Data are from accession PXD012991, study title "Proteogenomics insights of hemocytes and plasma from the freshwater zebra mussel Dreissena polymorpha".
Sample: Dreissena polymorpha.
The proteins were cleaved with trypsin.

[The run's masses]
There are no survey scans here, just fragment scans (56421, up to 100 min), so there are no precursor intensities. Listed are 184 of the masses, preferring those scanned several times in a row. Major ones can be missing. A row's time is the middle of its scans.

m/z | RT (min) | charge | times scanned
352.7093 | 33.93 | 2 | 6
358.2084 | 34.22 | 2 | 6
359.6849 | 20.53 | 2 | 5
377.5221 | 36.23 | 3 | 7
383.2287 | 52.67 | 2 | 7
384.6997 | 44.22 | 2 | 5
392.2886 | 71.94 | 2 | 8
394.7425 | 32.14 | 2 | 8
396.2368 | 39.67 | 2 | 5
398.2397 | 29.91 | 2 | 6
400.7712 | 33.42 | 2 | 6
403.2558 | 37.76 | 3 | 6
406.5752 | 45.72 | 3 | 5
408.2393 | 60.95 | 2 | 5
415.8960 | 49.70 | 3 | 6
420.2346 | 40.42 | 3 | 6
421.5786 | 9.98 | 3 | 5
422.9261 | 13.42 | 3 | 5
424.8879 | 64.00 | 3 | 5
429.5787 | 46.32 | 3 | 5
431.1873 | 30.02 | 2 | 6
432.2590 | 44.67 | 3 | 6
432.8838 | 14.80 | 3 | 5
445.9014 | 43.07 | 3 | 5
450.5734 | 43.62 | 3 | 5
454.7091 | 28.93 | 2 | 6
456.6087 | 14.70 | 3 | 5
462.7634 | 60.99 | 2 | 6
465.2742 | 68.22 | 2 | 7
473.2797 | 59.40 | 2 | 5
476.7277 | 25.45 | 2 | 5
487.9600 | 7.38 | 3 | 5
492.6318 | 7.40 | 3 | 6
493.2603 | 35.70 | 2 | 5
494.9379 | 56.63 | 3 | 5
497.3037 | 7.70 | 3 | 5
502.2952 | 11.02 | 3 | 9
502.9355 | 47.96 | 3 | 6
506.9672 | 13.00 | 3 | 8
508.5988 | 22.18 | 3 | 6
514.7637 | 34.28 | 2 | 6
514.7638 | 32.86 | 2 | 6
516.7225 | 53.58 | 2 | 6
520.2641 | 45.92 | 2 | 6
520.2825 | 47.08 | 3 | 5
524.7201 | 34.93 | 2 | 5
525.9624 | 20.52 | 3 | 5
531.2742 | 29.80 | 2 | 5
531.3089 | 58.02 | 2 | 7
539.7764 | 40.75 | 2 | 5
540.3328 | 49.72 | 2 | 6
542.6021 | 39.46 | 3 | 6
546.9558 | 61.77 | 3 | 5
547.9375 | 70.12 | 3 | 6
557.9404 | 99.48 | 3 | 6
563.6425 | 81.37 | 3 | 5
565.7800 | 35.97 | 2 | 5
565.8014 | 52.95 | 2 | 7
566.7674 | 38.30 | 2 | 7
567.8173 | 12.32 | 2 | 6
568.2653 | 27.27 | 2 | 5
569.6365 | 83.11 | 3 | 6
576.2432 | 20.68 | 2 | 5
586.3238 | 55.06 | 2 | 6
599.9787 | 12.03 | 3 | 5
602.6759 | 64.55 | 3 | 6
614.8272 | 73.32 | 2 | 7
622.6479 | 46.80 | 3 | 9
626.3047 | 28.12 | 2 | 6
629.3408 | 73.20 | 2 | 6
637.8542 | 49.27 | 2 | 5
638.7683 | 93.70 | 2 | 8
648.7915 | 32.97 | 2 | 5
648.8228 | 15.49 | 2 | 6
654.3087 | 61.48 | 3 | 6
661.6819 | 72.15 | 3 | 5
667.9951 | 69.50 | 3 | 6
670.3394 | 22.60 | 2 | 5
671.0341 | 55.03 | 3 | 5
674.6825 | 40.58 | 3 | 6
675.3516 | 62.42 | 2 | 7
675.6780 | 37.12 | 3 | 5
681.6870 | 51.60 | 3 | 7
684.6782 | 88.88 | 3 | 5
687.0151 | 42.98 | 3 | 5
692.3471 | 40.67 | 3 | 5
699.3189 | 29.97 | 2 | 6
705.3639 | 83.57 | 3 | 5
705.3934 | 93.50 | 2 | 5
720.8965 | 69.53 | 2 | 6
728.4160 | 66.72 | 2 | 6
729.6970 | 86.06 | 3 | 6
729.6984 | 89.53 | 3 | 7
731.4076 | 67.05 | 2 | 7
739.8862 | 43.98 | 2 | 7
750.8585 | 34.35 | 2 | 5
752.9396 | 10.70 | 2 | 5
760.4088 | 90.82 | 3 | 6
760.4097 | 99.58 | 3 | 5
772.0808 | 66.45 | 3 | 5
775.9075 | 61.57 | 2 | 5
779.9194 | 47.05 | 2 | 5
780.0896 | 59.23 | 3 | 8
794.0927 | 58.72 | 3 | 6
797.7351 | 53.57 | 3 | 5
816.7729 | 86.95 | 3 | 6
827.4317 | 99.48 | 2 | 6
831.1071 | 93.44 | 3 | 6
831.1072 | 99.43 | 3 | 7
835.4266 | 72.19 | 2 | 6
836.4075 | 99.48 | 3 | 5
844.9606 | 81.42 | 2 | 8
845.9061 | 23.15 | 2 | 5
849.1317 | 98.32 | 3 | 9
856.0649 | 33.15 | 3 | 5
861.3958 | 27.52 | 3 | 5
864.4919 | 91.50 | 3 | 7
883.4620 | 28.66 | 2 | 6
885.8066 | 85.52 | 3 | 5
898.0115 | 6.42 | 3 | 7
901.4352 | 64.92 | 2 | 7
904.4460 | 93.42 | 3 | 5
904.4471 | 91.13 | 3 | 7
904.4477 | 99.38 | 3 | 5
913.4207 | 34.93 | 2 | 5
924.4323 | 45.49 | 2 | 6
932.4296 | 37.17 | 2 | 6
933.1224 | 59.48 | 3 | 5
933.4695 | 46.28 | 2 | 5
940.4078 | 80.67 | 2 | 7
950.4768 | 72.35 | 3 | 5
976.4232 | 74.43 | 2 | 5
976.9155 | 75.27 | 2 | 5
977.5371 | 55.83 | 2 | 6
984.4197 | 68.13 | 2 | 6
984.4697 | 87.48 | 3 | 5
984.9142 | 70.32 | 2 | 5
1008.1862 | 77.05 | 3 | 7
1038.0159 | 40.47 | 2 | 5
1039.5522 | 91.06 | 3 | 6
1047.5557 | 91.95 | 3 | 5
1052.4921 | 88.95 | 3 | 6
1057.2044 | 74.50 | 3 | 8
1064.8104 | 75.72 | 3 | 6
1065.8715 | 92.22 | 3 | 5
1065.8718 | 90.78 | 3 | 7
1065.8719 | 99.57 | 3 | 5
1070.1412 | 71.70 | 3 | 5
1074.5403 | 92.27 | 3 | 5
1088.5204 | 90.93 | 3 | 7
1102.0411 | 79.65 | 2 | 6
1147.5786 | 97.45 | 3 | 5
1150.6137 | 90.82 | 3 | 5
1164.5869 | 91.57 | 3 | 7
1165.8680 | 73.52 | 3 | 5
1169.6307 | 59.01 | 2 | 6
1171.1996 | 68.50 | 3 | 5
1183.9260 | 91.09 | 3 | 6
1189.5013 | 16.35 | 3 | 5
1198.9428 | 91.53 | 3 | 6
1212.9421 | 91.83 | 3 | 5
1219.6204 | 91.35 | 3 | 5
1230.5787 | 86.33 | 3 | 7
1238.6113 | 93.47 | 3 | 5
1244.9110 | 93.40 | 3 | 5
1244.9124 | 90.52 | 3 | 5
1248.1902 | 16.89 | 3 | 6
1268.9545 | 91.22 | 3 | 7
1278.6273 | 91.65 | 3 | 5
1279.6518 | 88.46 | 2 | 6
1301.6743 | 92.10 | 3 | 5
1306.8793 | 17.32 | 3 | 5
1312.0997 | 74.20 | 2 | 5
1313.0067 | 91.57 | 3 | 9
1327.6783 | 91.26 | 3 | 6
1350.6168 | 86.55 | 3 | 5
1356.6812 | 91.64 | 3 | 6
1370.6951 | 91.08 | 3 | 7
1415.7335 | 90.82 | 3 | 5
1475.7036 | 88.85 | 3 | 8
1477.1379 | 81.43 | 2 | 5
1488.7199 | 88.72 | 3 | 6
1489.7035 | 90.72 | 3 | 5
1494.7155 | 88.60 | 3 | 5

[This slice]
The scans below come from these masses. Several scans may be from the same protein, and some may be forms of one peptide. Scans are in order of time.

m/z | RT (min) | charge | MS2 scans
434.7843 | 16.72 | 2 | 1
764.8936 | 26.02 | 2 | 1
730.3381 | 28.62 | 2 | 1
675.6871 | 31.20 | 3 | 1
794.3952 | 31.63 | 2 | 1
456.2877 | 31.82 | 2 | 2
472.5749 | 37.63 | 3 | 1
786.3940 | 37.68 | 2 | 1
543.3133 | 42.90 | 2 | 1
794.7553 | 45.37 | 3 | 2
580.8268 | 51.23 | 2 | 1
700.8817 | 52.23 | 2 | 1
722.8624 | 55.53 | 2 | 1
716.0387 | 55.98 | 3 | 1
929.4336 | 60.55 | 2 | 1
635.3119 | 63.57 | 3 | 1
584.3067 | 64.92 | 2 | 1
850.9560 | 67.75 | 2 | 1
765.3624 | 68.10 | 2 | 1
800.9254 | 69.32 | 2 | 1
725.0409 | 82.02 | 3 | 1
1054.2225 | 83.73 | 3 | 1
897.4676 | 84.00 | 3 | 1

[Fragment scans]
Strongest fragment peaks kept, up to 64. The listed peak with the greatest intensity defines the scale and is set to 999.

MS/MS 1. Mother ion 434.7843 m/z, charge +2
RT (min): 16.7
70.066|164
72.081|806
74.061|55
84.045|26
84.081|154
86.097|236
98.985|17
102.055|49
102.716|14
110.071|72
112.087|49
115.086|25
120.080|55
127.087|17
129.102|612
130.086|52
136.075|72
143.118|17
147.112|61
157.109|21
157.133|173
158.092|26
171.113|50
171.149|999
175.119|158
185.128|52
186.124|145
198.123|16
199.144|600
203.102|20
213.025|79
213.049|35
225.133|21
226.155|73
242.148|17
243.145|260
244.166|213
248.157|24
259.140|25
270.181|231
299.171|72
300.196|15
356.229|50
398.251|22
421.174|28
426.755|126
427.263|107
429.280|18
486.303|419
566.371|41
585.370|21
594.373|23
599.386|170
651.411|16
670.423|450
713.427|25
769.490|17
Likeliest peptide: VVAIGGKPK
Probability: 0.99
Protein: K Homology domain-containing protein (DPMN_115852, A0A9D4QU55)
Fragment annotation:
70.066  imm. P
72.081  imm. V
84.081  imm. K-17
86.097  imm. L/I
129.102  y1-18
130.086  y1-17
143.118  int VA-28
147.112  y1
157.133  int AI-28
171.113  int VA
171.149  a2
185.128  int AI
186.124  int GK
199.144  b2
226.155  y2-18
242.148  int AIG
243.145  int GGK
244.166  y2
270.181  b3
299.171  int AIGG
300.196  y6(2+)
356.229  int IGGK
429.280  y4
486.303  y5
599.386  y6
670.423  y7
769.490  y8

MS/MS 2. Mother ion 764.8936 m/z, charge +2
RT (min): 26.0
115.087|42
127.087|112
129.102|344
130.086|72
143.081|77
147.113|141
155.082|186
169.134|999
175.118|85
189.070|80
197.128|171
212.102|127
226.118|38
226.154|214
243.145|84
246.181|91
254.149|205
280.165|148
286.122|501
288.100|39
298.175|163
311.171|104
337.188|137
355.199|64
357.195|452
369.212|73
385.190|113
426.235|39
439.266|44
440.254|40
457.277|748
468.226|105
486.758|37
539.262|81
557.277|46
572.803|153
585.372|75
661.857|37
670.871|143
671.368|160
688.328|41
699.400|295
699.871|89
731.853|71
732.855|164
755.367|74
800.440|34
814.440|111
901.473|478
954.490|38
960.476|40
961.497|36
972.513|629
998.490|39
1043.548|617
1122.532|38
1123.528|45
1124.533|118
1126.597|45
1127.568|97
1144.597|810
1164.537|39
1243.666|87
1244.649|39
Likeliest peptide: MGPVTAASDNKPNVK
Probability: 0.99
Protein: Uncharacterized protein (DPMN_097179, A0A9D4LA33)
Fragment annotation:
115.087  int AA-28
127.087  int GP-28
129.102  y1-18
130.086  y1-17
143.081  int AA
147.113  y1
155.082  int GP
169.134  int PV-28
189.070  b2
197.128  int PV
212.102  int PN
226.154  int KP
243.145  int NK
246.181  y2
254.149  int GPV
280.165  int PVT-18
286.122  b3
298.175  int PVT
311.171  int PNV
355.199  int GPVT
357.195  a4
369.212  int PVTA
385.190  b4
439.266  y4-18
440.254  y4-17
457.277  y4
468.226  b5-18
486.758  y9(2+)
539.262  b6-18
557.277  b6
572.803  y11(2+)
585.372  y5
661.857  y13-18(2+)
814.440  y7
901.473  y8
972.513  y9
1043.548  y10
1126.597  y11-18
1127.568  y11-17
1144.597  y11
1243.666  y12

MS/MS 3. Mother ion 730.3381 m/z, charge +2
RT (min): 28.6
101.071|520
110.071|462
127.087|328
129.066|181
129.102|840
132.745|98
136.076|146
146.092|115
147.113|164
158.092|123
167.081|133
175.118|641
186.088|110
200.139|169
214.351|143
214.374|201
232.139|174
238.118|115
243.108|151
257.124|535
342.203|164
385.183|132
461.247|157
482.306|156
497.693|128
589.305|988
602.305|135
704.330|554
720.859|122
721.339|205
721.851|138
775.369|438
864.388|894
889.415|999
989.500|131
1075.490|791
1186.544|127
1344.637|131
Likeliest peptide: AGQQWNAN[Deamidated]GATQGR
Probability: 0.99
Protein: 2'-phosphotransferase (DPMN_099354, A0A9D4LDW4)
Fragment annotation:
101.071  a2
129.066  b2
158.092  y1-17
175.118  y1
186.088  int GQ
232.139  y2
257.124  b3
385.183  b4
461.247  y4
589.305  y6
704.330  y7
721.339  parent-18(2+)
775.369  y8
889.415  y9
1075.490  y10

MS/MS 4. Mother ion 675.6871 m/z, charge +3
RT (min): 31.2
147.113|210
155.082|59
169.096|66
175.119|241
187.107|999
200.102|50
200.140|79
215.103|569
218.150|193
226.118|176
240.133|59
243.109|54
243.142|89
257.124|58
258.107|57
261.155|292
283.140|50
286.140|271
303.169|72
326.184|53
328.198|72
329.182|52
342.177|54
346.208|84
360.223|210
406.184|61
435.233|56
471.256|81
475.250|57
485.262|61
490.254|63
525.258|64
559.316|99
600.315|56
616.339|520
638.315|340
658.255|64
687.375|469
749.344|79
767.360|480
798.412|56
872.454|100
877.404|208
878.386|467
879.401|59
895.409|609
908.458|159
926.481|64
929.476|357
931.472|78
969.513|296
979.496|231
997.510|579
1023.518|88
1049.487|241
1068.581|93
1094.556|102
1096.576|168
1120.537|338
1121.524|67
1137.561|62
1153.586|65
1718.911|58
Likeliest peptide: ESLNRPTAGAVGGQAGAQVGGK
Probability: 0.99
Protein: Tyrosine-protein kinase (DPMN_084088, A0A9D3YB46)
Fragment annotation:
147.113  y1
187.107  y2-17
200.102  int QA
243.109  int GGQ
243.142  y3-18
257.124  int GQA
261.155  y3
342.177  int VGGQ
360.223  y4
435.233  b8(2+)
471.256  y5-17
490.254  b10-18(2+)
559.316  y6
600.315  b5
616.339  y7
687.375  y8
798.412  b7
872.454  y10
908.458  b9-18
926.481  b9
929.476  y11
931.472  b21-17(2+)
969.513  a10
979.496  b10-18
997.510  b10
1068.581  a11
1096.576  b11
1153.586  b12

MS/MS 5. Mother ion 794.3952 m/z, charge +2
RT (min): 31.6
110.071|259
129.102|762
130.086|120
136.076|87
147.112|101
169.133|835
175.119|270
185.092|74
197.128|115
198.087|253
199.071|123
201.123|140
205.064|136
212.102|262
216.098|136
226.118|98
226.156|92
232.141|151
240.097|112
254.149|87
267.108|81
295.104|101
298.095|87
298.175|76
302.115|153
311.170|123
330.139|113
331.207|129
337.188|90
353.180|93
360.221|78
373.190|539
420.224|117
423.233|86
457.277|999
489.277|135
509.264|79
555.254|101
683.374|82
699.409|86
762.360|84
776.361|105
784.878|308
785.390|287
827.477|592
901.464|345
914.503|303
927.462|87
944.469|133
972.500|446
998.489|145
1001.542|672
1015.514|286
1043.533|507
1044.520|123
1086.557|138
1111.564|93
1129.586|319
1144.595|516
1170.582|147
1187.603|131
Likeliest peptide: M[Oxidation]GPVTAASDNK[Carbamyl]PNVK
Probability: 0.70
Lower-ranked matches: other (0.30)
Protein: Uncharacterized protein (DPMN_097179, A0A9D4LA33), if the peptide is right
Fragment annotation:
129.102  y1-18
130.086  y1-17
147.112  y1
205.064  b2
254.149  int GPV
298.175  int PVT
302.115  b3
311.170  int PNV
337.188  b4-64
360.221  y3
420.224  y7-18(2+)
457.277  y4
555.254  b6-18
785.390  parent-18(2+)
927.462  y8-17
944.469  y8
998.489  y9-17
1015.514  y9
1086.557  y10
1170.582  y11-17
1187.603  y11

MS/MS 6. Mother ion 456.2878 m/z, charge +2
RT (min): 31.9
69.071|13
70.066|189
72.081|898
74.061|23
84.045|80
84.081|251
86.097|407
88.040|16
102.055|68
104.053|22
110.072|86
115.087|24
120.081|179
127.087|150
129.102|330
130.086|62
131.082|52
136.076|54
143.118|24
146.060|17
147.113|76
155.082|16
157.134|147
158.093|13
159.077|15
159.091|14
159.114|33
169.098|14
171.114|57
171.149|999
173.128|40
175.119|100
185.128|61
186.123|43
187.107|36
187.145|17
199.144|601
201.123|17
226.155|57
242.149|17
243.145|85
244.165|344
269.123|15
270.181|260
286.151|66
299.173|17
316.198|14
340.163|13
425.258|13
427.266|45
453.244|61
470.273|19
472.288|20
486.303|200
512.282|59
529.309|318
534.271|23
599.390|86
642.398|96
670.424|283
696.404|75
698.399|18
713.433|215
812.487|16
Against scan 1, this peptide measures about 43.01 Da heavier. Shared peaks include that scan's b2, b3, y1 and y2. Moved by the same mass: that scan's y4 to 472.288, y5 to 529.309, y6 to 642.398, y7 to 713.433.
Likeliest peptide: VVAIGGK[Carbamyl]PK
Probability: 0.90
Protein: K Homology domain-containing protein (DPMN_115852, A0A9D4QU55)
Fragment annotation:
70.066  imm. P
72.081  imm. V
84.081  imm. K-17
86.097  imm. L/I
129.102  y1-18
130.086  y1-17
143.118  int VA-28
147.113  y1
157.134  int AI-28
171.114  int VA
171.149  a2
185.128  int AI
199.144  b2
226.155  y2-18
242.149  int AIG
244.165  y2
270.181  b3
286.151  int GGK[Carbamyl]
299.173  int AIGG
472.288  y4
512.282  y5-17
529.309  y5
642.398  y6
696.404  y7-17
713.433  y7

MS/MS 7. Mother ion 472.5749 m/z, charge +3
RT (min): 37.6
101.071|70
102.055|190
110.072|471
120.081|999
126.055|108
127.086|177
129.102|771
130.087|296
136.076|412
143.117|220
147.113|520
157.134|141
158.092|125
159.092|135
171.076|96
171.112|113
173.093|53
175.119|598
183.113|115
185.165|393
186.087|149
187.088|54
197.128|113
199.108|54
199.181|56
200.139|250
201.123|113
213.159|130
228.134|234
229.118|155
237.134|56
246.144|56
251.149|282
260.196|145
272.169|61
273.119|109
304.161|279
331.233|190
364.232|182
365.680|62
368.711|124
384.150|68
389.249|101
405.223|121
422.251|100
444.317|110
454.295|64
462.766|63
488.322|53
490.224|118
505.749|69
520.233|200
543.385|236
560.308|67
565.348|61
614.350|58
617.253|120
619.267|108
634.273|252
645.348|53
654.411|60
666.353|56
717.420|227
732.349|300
Likeliest peptide: unassigned

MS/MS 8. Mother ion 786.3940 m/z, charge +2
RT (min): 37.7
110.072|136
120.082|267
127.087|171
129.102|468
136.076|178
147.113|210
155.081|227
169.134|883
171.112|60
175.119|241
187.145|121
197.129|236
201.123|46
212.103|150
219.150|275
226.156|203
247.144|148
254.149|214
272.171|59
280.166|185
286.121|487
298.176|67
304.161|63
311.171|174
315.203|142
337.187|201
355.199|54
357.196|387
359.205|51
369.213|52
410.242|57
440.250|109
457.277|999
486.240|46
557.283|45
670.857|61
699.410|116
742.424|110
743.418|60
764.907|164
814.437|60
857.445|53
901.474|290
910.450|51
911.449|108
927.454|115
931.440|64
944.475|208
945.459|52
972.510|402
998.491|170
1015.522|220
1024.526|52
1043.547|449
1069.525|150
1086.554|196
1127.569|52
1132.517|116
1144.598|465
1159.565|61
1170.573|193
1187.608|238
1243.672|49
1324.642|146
Compared with scan 2, the neutral mass is about 43.00 Da heavier. Shared peaks include that scan's b3, b6, y1 and y4. Moved by the same mass: that scan's y7 to 857.445, y8 to 944.475, y9 to 1015.522, y10 to 1086.554, y11 to 1187.608.
Likeliest peptide: MGPVTAASDNK[Carbamyl]PNVK
Probability: 0.90
Protein: Uncharacterized protein (DPMN_097179, A0A9D4LA33)
Fragment annotation:
129.102  y1-18
147.113  y1
254.149  int GPV
280.166  int PVT-18
286.121  b3
298.176  int PVT
311.171  int PNV
355.199  int GPVT
369.213  int PVTA
440.250  y4-17
457.277  y4
486.240  b5
557.283  b6
742.424  y6
857.445  y7
927.454  y8-17
944.475  y8
998.491  y9-17
1015.522  y9
1069.525  y10-17
1086.554  y10
1170.573  y11-17
1187.608  y11

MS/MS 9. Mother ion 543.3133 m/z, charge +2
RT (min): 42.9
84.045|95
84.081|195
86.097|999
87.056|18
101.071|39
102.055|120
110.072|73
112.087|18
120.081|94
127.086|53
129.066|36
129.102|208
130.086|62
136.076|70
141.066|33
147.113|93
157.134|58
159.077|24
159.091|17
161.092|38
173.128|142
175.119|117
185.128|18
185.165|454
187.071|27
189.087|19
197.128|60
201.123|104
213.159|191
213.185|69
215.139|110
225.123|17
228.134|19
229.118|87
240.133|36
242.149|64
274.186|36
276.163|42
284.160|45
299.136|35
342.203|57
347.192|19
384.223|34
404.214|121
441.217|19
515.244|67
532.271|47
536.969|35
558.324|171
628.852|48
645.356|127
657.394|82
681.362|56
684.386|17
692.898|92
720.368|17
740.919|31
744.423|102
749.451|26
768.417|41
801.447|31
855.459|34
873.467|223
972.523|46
Likeliest peptide: IVEVLQGAEK
Probability: 0.99
Protein: DJ-1/PfpI domain-containing protein (DPMN_123634, A0A9D4GQQ4)
Fragment annotation:
84.045  imm. E-18
84.081  imm. K-17
86.097  imm. L/I
101.071  imm. Q
102.055  imm. E
129.066  int GA
129.102  y1-18
130.086  y1-17
147.113  y1
185.165  a2
201.123  int VE-28
213.159  b2
229.118  int VE
242.149  int LQ
342.203  b3
347.192  y3
404.214  y4
515.244  y5-17
532.271  y5
645.356  y6
744.423  y7
855.459  y8-18
873.467  y8

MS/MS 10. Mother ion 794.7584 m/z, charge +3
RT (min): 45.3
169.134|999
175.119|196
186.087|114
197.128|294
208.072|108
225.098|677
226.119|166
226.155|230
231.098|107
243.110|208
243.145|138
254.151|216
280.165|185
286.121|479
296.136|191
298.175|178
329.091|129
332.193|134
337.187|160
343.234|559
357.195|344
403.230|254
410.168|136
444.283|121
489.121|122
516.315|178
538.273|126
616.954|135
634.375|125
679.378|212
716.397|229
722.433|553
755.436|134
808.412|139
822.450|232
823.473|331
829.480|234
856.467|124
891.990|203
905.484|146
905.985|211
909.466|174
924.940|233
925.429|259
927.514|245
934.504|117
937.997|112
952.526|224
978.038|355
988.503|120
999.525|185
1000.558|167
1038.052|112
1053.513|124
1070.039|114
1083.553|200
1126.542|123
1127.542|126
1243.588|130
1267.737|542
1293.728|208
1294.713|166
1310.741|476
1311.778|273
Likeliest peptide: unassigned

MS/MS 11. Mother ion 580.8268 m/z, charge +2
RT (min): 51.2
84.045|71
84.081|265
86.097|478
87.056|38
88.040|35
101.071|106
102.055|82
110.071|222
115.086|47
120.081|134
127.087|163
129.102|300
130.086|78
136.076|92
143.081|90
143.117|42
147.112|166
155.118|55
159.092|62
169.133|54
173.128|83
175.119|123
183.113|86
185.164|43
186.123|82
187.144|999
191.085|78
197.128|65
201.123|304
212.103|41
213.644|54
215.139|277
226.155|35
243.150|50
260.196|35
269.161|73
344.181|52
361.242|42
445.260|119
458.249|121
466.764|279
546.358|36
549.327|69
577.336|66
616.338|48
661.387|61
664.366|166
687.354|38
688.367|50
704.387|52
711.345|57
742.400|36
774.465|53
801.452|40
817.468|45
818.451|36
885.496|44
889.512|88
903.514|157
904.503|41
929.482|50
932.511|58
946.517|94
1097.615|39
Likeliest peptide: TIELDGK[Carbamyl]TIK
Probability: 0.75
Lower-ranked matches: other (0.25)
Protein: Uncharacterized protein (DPMN_097179, A0A9D4LA33), if the peptide is right
Fragment annotation:
84.045  imm. E-18
84.081  imm. K-17
86.097  imm. L/I
88.040  imm. D
102.055  imm. E
129.102  y1-18
130.086  y1-17
147.112  y1
187.144  a2
197.128  b2-18
215.139  b2
260.196  y2
344.181  b3
361.242  y3
704.387  y6
817.468  y7
929.482  y8-17
946.517  y8

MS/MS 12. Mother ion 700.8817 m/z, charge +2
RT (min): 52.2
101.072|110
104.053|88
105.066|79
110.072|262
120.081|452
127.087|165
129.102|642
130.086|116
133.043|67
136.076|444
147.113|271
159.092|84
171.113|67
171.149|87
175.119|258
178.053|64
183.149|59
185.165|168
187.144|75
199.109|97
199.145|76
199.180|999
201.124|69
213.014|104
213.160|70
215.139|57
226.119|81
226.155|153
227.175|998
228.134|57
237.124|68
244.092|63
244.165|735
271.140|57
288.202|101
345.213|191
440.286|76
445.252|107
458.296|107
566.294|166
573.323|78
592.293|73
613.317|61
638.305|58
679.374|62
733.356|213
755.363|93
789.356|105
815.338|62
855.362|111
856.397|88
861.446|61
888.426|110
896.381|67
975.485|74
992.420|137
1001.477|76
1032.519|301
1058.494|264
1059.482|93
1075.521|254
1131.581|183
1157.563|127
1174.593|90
Likeliest peptide: none found

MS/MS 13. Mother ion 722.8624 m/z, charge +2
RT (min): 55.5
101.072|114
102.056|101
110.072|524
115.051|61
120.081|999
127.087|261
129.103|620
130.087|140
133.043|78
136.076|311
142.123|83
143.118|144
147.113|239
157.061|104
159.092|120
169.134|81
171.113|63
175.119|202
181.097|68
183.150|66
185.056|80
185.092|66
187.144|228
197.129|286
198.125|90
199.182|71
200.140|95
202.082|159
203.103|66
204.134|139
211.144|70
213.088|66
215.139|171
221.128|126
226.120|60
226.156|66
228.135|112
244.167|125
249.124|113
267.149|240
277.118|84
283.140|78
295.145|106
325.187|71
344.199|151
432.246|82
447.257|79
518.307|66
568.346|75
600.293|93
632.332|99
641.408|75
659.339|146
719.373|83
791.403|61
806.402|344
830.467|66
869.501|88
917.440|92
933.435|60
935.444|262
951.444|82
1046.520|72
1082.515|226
Likeliest peptide: LTFFESSNANSVK as its M+1 isotope
Probability: 0.99
Protein: Serine/threonine-protein kinase 11-interacting protein (DPMN_056836, A0A9D4CV64)
Fragment annotation:
102.056  imm. E
120.081  imm. F
129.103  y1-18
130.087  y1-17
147.113  y1
187.144  a2
197.129  b2-18
215.139  b2
344.199  b3-18
447.257  y4
632.332  y6
719.373  y7
806.402  y8
917.440  y9-18
935.444  y9
1082.515  y10

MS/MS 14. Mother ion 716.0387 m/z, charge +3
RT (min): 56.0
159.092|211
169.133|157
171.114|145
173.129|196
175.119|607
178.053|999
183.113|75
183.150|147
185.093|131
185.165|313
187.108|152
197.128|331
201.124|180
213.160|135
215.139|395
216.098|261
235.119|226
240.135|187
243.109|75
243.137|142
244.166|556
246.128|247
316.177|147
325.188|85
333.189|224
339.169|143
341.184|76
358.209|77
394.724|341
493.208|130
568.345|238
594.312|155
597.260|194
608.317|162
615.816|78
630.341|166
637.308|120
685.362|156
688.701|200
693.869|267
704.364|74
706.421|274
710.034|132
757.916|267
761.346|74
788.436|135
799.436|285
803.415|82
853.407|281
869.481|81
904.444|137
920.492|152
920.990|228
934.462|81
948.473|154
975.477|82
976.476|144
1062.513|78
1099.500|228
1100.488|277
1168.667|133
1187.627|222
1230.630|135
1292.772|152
Likeliest peptide: EINQM[Oxidation]KQEILDAIRDSAR
Probability: 0.90
Protein: VASP tetramerisation domain-containing protein (DPMN_089141, A0A9D4KW75)
Fragment annotation:
175.119  y1
215.139  a2
216.098  y4-17(2+)
243.137  b2
333.189  y3
339.169  b3-18
394.724  y7(2+)
685.362  y12-17(2+)
693.869  y12(2+)
710.034  parent-18(3+)
757.916  y13(2+)
788.436  y7

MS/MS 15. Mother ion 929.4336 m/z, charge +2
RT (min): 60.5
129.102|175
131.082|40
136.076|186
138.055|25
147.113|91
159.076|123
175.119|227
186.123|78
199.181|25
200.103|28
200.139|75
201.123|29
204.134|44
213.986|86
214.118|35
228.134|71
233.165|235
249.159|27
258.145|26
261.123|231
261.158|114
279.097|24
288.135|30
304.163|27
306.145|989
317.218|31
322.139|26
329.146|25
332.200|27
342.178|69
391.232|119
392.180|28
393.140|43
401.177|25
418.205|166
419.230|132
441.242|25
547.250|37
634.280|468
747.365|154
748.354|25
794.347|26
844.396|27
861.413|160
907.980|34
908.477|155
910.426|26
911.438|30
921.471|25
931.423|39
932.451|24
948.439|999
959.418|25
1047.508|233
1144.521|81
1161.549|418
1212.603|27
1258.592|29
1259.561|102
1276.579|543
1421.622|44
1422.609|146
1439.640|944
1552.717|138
Likeliest peptide: SAFIYDNVSNISENER
Probability: 0.99
Protein: Serine/threonine-protein kinase 11-interacting protein (DPMN_056836, A0A9D4CV64)
Fragment annotation:
131.082  a2
136.076  imm. Y
159.076  b2
175.119  y1
186.123  int NV-28
200.139  int NI-28
201.123  int IS
214.118  int NV
228.134  int NI
233.165  int FI-28
261.158  int FI
279.097  int YD
288.135  b3-18
304.163  y2
306.145  b3
329.146  int DNV
391.232  a4
392.180  int IYD
393.140  int YDN
401.177  y3-17
418.205  y3
419.230  b4
547.250  y4
634.280  y5
747.365  y6
861.413  y7
910.426  b8
948.439  y8
1047.508  y9
1144.521  y10-17
1161.549  y10
1259.561  y11-17
1276.579  y11
1421.622  y12-18
1422.609  y12-17
1439.640  y12
1552.717  y13

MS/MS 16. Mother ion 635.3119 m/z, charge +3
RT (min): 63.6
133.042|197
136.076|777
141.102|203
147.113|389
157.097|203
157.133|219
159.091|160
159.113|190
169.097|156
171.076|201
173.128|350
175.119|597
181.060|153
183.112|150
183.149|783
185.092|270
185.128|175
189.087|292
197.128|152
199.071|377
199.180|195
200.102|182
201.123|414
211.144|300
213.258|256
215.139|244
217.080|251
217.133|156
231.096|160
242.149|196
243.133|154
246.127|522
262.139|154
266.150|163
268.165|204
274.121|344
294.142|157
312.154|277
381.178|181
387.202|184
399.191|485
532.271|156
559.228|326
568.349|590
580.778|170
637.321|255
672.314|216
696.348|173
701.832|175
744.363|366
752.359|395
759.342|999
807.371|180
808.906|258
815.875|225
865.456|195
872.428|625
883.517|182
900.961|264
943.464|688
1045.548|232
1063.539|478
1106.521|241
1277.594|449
Likeliest peptide: ESISPLGNYAISLC[Carbamidomethyl]HDK
Probability: 0.99
Protein: Tyrosine-protein kinase (DPMN_084088, A0A9D3YB46)
Fragment annotation:
133.042  imm. C(cam)
136.076  imm. Y
147.113  y1
189.087  a2
199.071  b2-18
200.102  y3(2+)
217.080  b2
262.139  y2
268.165  int PLG
312.154  b3-18
559.228  y4
672.314  y5
744.363  y13(2+)
759.342  y6
872.428  y7
943.464  y8
1106.521  y9
1277.594  y11

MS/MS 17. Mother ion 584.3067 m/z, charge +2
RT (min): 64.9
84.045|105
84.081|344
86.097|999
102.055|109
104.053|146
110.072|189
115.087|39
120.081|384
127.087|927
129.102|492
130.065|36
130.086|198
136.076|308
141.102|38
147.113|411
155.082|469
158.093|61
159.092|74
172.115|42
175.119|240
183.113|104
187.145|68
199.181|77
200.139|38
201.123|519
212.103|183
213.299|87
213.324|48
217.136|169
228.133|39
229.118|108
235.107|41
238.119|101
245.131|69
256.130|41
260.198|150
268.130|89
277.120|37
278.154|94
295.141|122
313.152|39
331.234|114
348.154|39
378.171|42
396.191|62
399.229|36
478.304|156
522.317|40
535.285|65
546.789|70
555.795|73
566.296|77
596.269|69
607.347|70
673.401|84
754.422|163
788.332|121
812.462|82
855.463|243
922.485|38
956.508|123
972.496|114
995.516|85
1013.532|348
Likeliest peptide: GPGTTFEFALK
Probability: 0.99
Protein: DJ-1/PfpI domain-containing protein (DPMN_123634, A0A9D4GQQ4)
Fragment annotation:
84.045  imm. E-18
84.081  imm. K-17
86.097  imm. L/I
102.055  imm. E
120.081  imm. F
127.087  a2
129.102  y1-18
130.086  y1-17
147.113  y1
155.082  b2
212.103  b3
238.119  int PGT-18
256.130  int PGT
260.198  y2
277.120  int FE
295.141  b4-18
313.152  b4
331.234  y3
348.154  int EFA
396.191  b5-18
478.304  y4
546.789  y10-18(2+)
555.795  y10(2+)
607.347  y5
754.422  y6
855.463  y7
956.508  y8
995.516  y9-18
1013.532  y9

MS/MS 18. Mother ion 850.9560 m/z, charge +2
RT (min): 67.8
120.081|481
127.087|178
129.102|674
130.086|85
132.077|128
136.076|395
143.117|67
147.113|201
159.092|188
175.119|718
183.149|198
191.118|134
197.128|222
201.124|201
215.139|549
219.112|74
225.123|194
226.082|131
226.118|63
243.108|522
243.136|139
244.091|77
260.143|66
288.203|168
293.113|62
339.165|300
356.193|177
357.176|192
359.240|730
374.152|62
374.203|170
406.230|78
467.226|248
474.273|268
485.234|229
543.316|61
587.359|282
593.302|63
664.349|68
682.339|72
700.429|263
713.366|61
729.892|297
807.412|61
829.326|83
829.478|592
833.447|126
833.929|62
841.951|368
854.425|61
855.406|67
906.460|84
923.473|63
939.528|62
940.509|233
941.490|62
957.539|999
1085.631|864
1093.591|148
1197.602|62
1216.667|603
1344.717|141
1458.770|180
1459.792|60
Likeliest peptide: EINQMKQEILDAIR
Probability: 0.99
Protein: VASP tetramerisation domain-containing protein (DPMN_089141, A0A9D4KW75)
Fragment annotation:
175.119  y1
215.139  a2
225.123  b2-18
243.108  int NQ
243.136  b2
260.143  int MK
288.203  y2
339.165  b3-18
356.193  int INQ
357.176  b3
359.240  y3
406.230  y7-18(2+)
467.226  b4-18
474.273  y4
485.234  b4
543.316  y9(2+)
587.359  y5
664.349  y11-17(2+)
700.429  y6
729.892  y12(2+)
829.478  y7
841.951  parent-18(2+)
854.425  b7-18
855.406  b7-17
939.528  y8-18
940.509  y8-17
957.539  y8
1085.631  y9
1216.667  y10
1344.717  y11
1458.770  y12

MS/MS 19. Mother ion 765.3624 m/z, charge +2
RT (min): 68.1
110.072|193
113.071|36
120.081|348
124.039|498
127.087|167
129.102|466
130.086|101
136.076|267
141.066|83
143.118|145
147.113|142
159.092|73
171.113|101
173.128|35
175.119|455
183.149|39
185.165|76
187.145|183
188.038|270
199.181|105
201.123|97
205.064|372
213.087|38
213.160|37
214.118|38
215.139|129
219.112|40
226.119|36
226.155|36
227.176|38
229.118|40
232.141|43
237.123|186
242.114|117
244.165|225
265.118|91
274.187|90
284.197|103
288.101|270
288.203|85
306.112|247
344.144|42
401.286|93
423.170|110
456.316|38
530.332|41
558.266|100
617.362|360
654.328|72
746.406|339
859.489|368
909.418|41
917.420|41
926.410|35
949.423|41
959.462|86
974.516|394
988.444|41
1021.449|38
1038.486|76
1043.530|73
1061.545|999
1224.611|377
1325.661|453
Likeliest peptide: GM[Oxidation]TYSDLESELIR
Probability: 0.99
Protein: Tyrosine-protein kinase (DPMN_084088, A0A9D3YB46)
Fragment annotation:
136.076  imm. Y
141.066  b2-64
175.119  y1
199.181  int LI-28
201.123  int DL-28
205.064  b2
227.176  int LI
229.118  int DL
237.123  int TY-28
242.114  b3-64
265.118  int TY
288.101  b3-18
288.203  y2
306.112  b3
401.286  y3
530.332  y4
617.362  y5
654.328  y11-18(2+)
746.406  y6
859.489  y7
974.516  y8
1043.530  y9-18
1061.545  y9
1224.611  y10
1325.661  y11

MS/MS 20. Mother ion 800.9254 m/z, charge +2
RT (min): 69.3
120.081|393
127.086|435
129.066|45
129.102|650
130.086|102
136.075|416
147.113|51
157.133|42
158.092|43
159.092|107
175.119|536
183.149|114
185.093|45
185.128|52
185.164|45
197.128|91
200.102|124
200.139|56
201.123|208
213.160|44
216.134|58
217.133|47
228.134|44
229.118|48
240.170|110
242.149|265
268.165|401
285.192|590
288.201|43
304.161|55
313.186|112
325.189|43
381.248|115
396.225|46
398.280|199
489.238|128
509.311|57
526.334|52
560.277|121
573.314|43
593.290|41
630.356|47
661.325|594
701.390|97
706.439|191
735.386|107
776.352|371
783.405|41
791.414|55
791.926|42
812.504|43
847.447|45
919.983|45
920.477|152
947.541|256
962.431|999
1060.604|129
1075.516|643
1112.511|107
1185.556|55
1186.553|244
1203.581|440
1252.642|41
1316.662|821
Likeliest peptide: IK[Carbamyl]LQIWDTAGQER
Probability: 0.80
Lower-ranked matches: [Carbamyl]-IKLQIWDTAGQER (0.10)
Protein: Uncharacterized protein (DPMN_097179, A0A9D4LA33)
Fragment annotation under the best match:
129.066  int AG
158.092  y1-17
159.092  imm. W
175.119  y1
242.149  int LQ
268.165  b2-17
285.192  b2
304.161  y2
381.248  b3-17
398.280  b3
489.238  y4
509.311  b4-17
526.334  b4
560.277  y5
593.290  y10-18(2+)
661.325  y6
776.352  y7
791.926  parent-18(2+)
962.431  y8
1075.516  y9
1185.556  y10-18
1186.553  y10-17
1203.581  y10
1316.662  y11

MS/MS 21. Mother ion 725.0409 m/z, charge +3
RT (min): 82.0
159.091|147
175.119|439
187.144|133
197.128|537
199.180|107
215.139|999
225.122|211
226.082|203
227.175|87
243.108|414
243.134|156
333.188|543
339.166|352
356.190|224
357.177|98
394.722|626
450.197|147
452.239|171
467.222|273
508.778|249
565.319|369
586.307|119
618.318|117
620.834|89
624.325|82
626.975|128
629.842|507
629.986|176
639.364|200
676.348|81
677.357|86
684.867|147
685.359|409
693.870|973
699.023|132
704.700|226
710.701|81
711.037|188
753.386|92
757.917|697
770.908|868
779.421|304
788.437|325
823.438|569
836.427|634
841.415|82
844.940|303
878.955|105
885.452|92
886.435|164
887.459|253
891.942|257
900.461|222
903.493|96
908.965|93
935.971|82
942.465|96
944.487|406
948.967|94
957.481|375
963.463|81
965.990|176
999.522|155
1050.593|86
Relative to scan 14, the neutral mass is about 27.01 Da heavier. Recurring here: scan 14's b2, y1, y3, y7, y7(2+) and y12(2+).
Likeliest peptide: EINQMK[Carbamyl]QEILDAIRDSAR
Probability: 0.85
Lower-ranked matches: other (0.15)
Protein: VASP tetramerisation domain-containing protein (DPMN_089141, A0A9D4KW75)
Fragment annotation:
175.119  y1
199.180  int IL-28
215.139  a2
225.122  b2-18
227.175  int IL
243.108  int NQ
243.134  b2
333.188  y3
339.166  b3-18
356.190  int INQ
357.177  b3
394.722  y7(2+)
452.239  y8(2+)
467.222  b4-18
508.778  y9(2+)
565.319  y10(2+)
586.307  y5-18
620.834  y11-18(2+)
629.842  y11(2+)
684.867  y12-18(2+)
685.359  y12-17(2+)
693.870  y12(2+)
770.908  y13-17(2+)
779.421  y13(2+)
788.437  y7
836.427  y14-17(2+)
844.940  y14(2+)
885.452  y8-18
886.435  y8-17
900.461  y15-17(2+)
908.965  y15(2+)
957.481  y16-17(2+)
965.990  y16(2+)
999.522  y9-17

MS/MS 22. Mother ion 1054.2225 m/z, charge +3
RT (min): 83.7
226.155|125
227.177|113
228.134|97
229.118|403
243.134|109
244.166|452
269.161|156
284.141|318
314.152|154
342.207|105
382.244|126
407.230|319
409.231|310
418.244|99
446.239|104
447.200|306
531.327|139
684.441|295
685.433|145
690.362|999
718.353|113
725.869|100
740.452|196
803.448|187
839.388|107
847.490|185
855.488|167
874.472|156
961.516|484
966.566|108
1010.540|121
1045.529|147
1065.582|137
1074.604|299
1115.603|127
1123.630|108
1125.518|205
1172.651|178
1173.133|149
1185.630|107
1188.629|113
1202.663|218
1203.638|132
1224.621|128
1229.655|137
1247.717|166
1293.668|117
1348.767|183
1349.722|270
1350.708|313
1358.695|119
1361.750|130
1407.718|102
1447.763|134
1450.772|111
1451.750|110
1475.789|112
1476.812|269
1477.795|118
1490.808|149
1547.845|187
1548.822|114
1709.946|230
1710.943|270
Likeliest peptide: LSMLEELDVADN[Deamidated]LLIEHDKLQPIAGLNR
Probability: 0.65
Lower-ranked matches: other (0.35)
Protein: Serine/threonine-protein kinase 11-interacting protein (DPMN_056836, A0A9D4CV64), if the peptide is right
Fragment annotation:
314.152  b3-18
1115.603  y20(2+)
1173.133  y21(2+)
1229.655  y22(2+)
1358.695  y24(2+)
1361.750  y12
1490.808  y13

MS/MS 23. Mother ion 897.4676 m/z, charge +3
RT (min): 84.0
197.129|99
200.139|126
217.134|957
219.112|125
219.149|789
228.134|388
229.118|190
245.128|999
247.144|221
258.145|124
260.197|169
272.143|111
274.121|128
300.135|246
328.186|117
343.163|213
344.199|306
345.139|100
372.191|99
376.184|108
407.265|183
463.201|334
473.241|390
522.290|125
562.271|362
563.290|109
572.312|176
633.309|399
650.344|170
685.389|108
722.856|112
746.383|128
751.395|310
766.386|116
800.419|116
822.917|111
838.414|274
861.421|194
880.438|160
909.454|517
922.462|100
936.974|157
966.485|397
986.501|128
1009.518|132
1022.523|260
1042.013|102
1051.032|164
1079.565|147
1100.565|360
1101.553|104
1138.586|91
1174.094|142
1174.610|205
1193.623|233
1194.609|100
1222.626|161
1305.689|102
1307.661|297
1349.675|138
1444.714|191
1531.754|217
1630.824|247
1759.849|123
Likeliest peptide: FVPFVEVLDLSHNNLSQTQDFLK
Probability: 0.99
Protein: Serine/threonine-protein kinase 11-interacting protein (DPMN_056836, A0A9D4CV64)
Fragment annotation:
197.129  int VP
200.139  int NL-28
217.134  int PF-28
219.149  a2
228.134  int NL
229.118  int VE
245.128  int PF
247.144  b2
260.197  y2
328.186  int VEV
344.199  b3
345.139  int TQD
376.184  int FVE
407.265  y3
473.241  int PFVE
522.290  y4
572.312  b5-18
650.344  y5
685.389  int PFVEVL
722.856  y12(2+)
751.395  y6
766.386  y13(2+)
800.419  b7-18
822.917  y14(2+)
880.438  y15(2+)
936.974  y16(2+)
966.485  y8
986.501  y17(2+)
1042.013  y18-18(2+)
1051.032  y18(2+)
1079.565  y9
1100.565  y19(2+)
1174.094  y20(2+)
1193.623  y10
1222.626  y21(2+)
1307.661  y11
1444.714  y12
1531.754  y13
1759.849  y15

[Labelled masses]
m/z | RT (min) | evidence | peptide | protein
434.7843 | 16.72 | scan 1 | VVAIGGKPK | K Homology domain-containing protein (A0A9D4QU55)
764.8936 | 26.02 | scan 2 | MGPVTAASDNKPNVK | Uncharacterized protein (A0A9D4LA33)
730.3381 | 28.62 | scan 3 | AGQQWNAN[Deamidated]GATQGR | 2'-phosphotransferase (A0A9D4LDW4)
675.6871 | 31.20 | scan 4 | ESLNRPTAGAVGGQAGAQVGGK | Tyrosine-protein kinase (A0A9D3YB46)
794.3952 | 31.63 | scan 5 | M[Oxidation]GPVTAASDNK[Carbamyl]PNVK (uncertain) | Uncharacterized protein (A0A9D4LA33), if the peptide is right
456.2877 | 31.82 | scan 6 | VVAIGGK[Carbamyl]PK | K Homology domain-containing protein (A0A9D4QU55)
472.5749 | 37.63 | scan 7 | unknown | -
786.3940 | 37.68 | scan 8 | MGPVTAASDNK[Carbamyl]PNVK | Uncharacterized protein (A0A9D4LA33)
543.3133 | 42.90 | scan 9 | IVEVLQGAEK | DJ-1/PfpI domain-containing protein (A0A9D4GQQ4)
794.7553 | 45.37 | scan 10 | unknown | -
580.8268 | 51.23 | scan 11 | TIELDGK[Carbamyl]TIK (uncertain) | Uncharacterized protein (A0A9D4LA33), if the peptide is right
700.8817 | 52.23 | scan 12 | unknown | -
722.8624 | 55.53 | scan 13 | LTFFESSNANSVK as its M+1 isotope | Serine/threonine-protein kinase 11-interacting protein (A0A9D4CV64)
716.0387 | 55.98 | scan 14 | EINQM[Oxidation]KQEILDAIRDSAR | VASP tetramerisation domain-containing protein (A0A9D4KW75)
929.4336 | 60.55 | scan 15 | SAFIYDNVSNISENER | Serine/threonine-protein kinase 11-interacting protein (A0A9D4CV64)
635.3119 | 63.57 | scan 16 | ESISPLGNYAISLC[Carbamidomethyl]HDK | Tyrosine-protein kinase (A0A9D3YB46)
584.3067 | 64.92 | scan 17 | GPGTTFEFALK | DJ-1/PfpI domain-containing protein (A0A9D4GQQ4)
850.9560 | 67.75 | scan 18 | EINQMKQEILDAIR | VASP tetramerisation domain-containing protein (A0A9D4KW75)
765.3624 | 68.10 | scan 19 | GM[Oxidation]TYSDLESELIR | Tyrosine-protein kinase (A0A9D3YB46)
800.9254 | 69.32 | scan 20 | IK[Carbamyl]LQIWDTAGQER (site uncertain) | Uncharacterized protein (A0A9D4LA33)
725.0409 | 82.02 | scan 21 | EINQMK[Carbamyl]QEILDAIRDSAR | VASP tetramerisation domain-containing protein (A0A9D4KW75)
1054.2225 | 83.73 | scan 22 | LSMLEELDVADN[Deamidated]LLIEHDKLQPIAGLNR (uncertain) | Serine/threonine-protein kinase 11-interacting protein (A0A9D4CV64), if the peptide is right
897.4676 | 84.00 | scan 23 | FVPFVEVLDLSHNNLSQTQDFLK | Serine/threonine-protein kinase 11-interacting protein (A0A9D4CV64)

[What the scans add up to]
- Scans 2, 8 and 20: 2 peptides of Uncharacterized protein (DPMN_097179, A0A9D4LA33). These scans cover residues 52-64 and 168-182 of its 197 residues. Scans 5 and 11 may belong here too.
- Scans 4, 16 and 19: 3 peptides of Tyrosine-protein kinase (DPMN_084088, A0A9D3YB46). These scans cover residues 44-60, 121-133 and 317-338 of its 567 residues.
- Scans 9 and 17: 2 peptides of DJ-1/PfpI domain-containing protein (DPMN_123634, A0A9D4GQQ4). These scans cover residues 152-172 of its 184 residues.
- Scans 13, 15 and 23: 3 peptides of Serine/threonine-protein kinase 11-interacting protein (DPMN_056836, A0A9D4CV64). These scans cover residues 184-206, 1242-1257 and 1563-1575 of its 1618 residues. Scan 22 may belong here too.
- Scans 14, 18 and 21: 2 peptides of VASP tetramerisation domain-containing protein (DPMN_089141, A0A9D4KW75). These scans cover residues 76-93 of its 93 residues.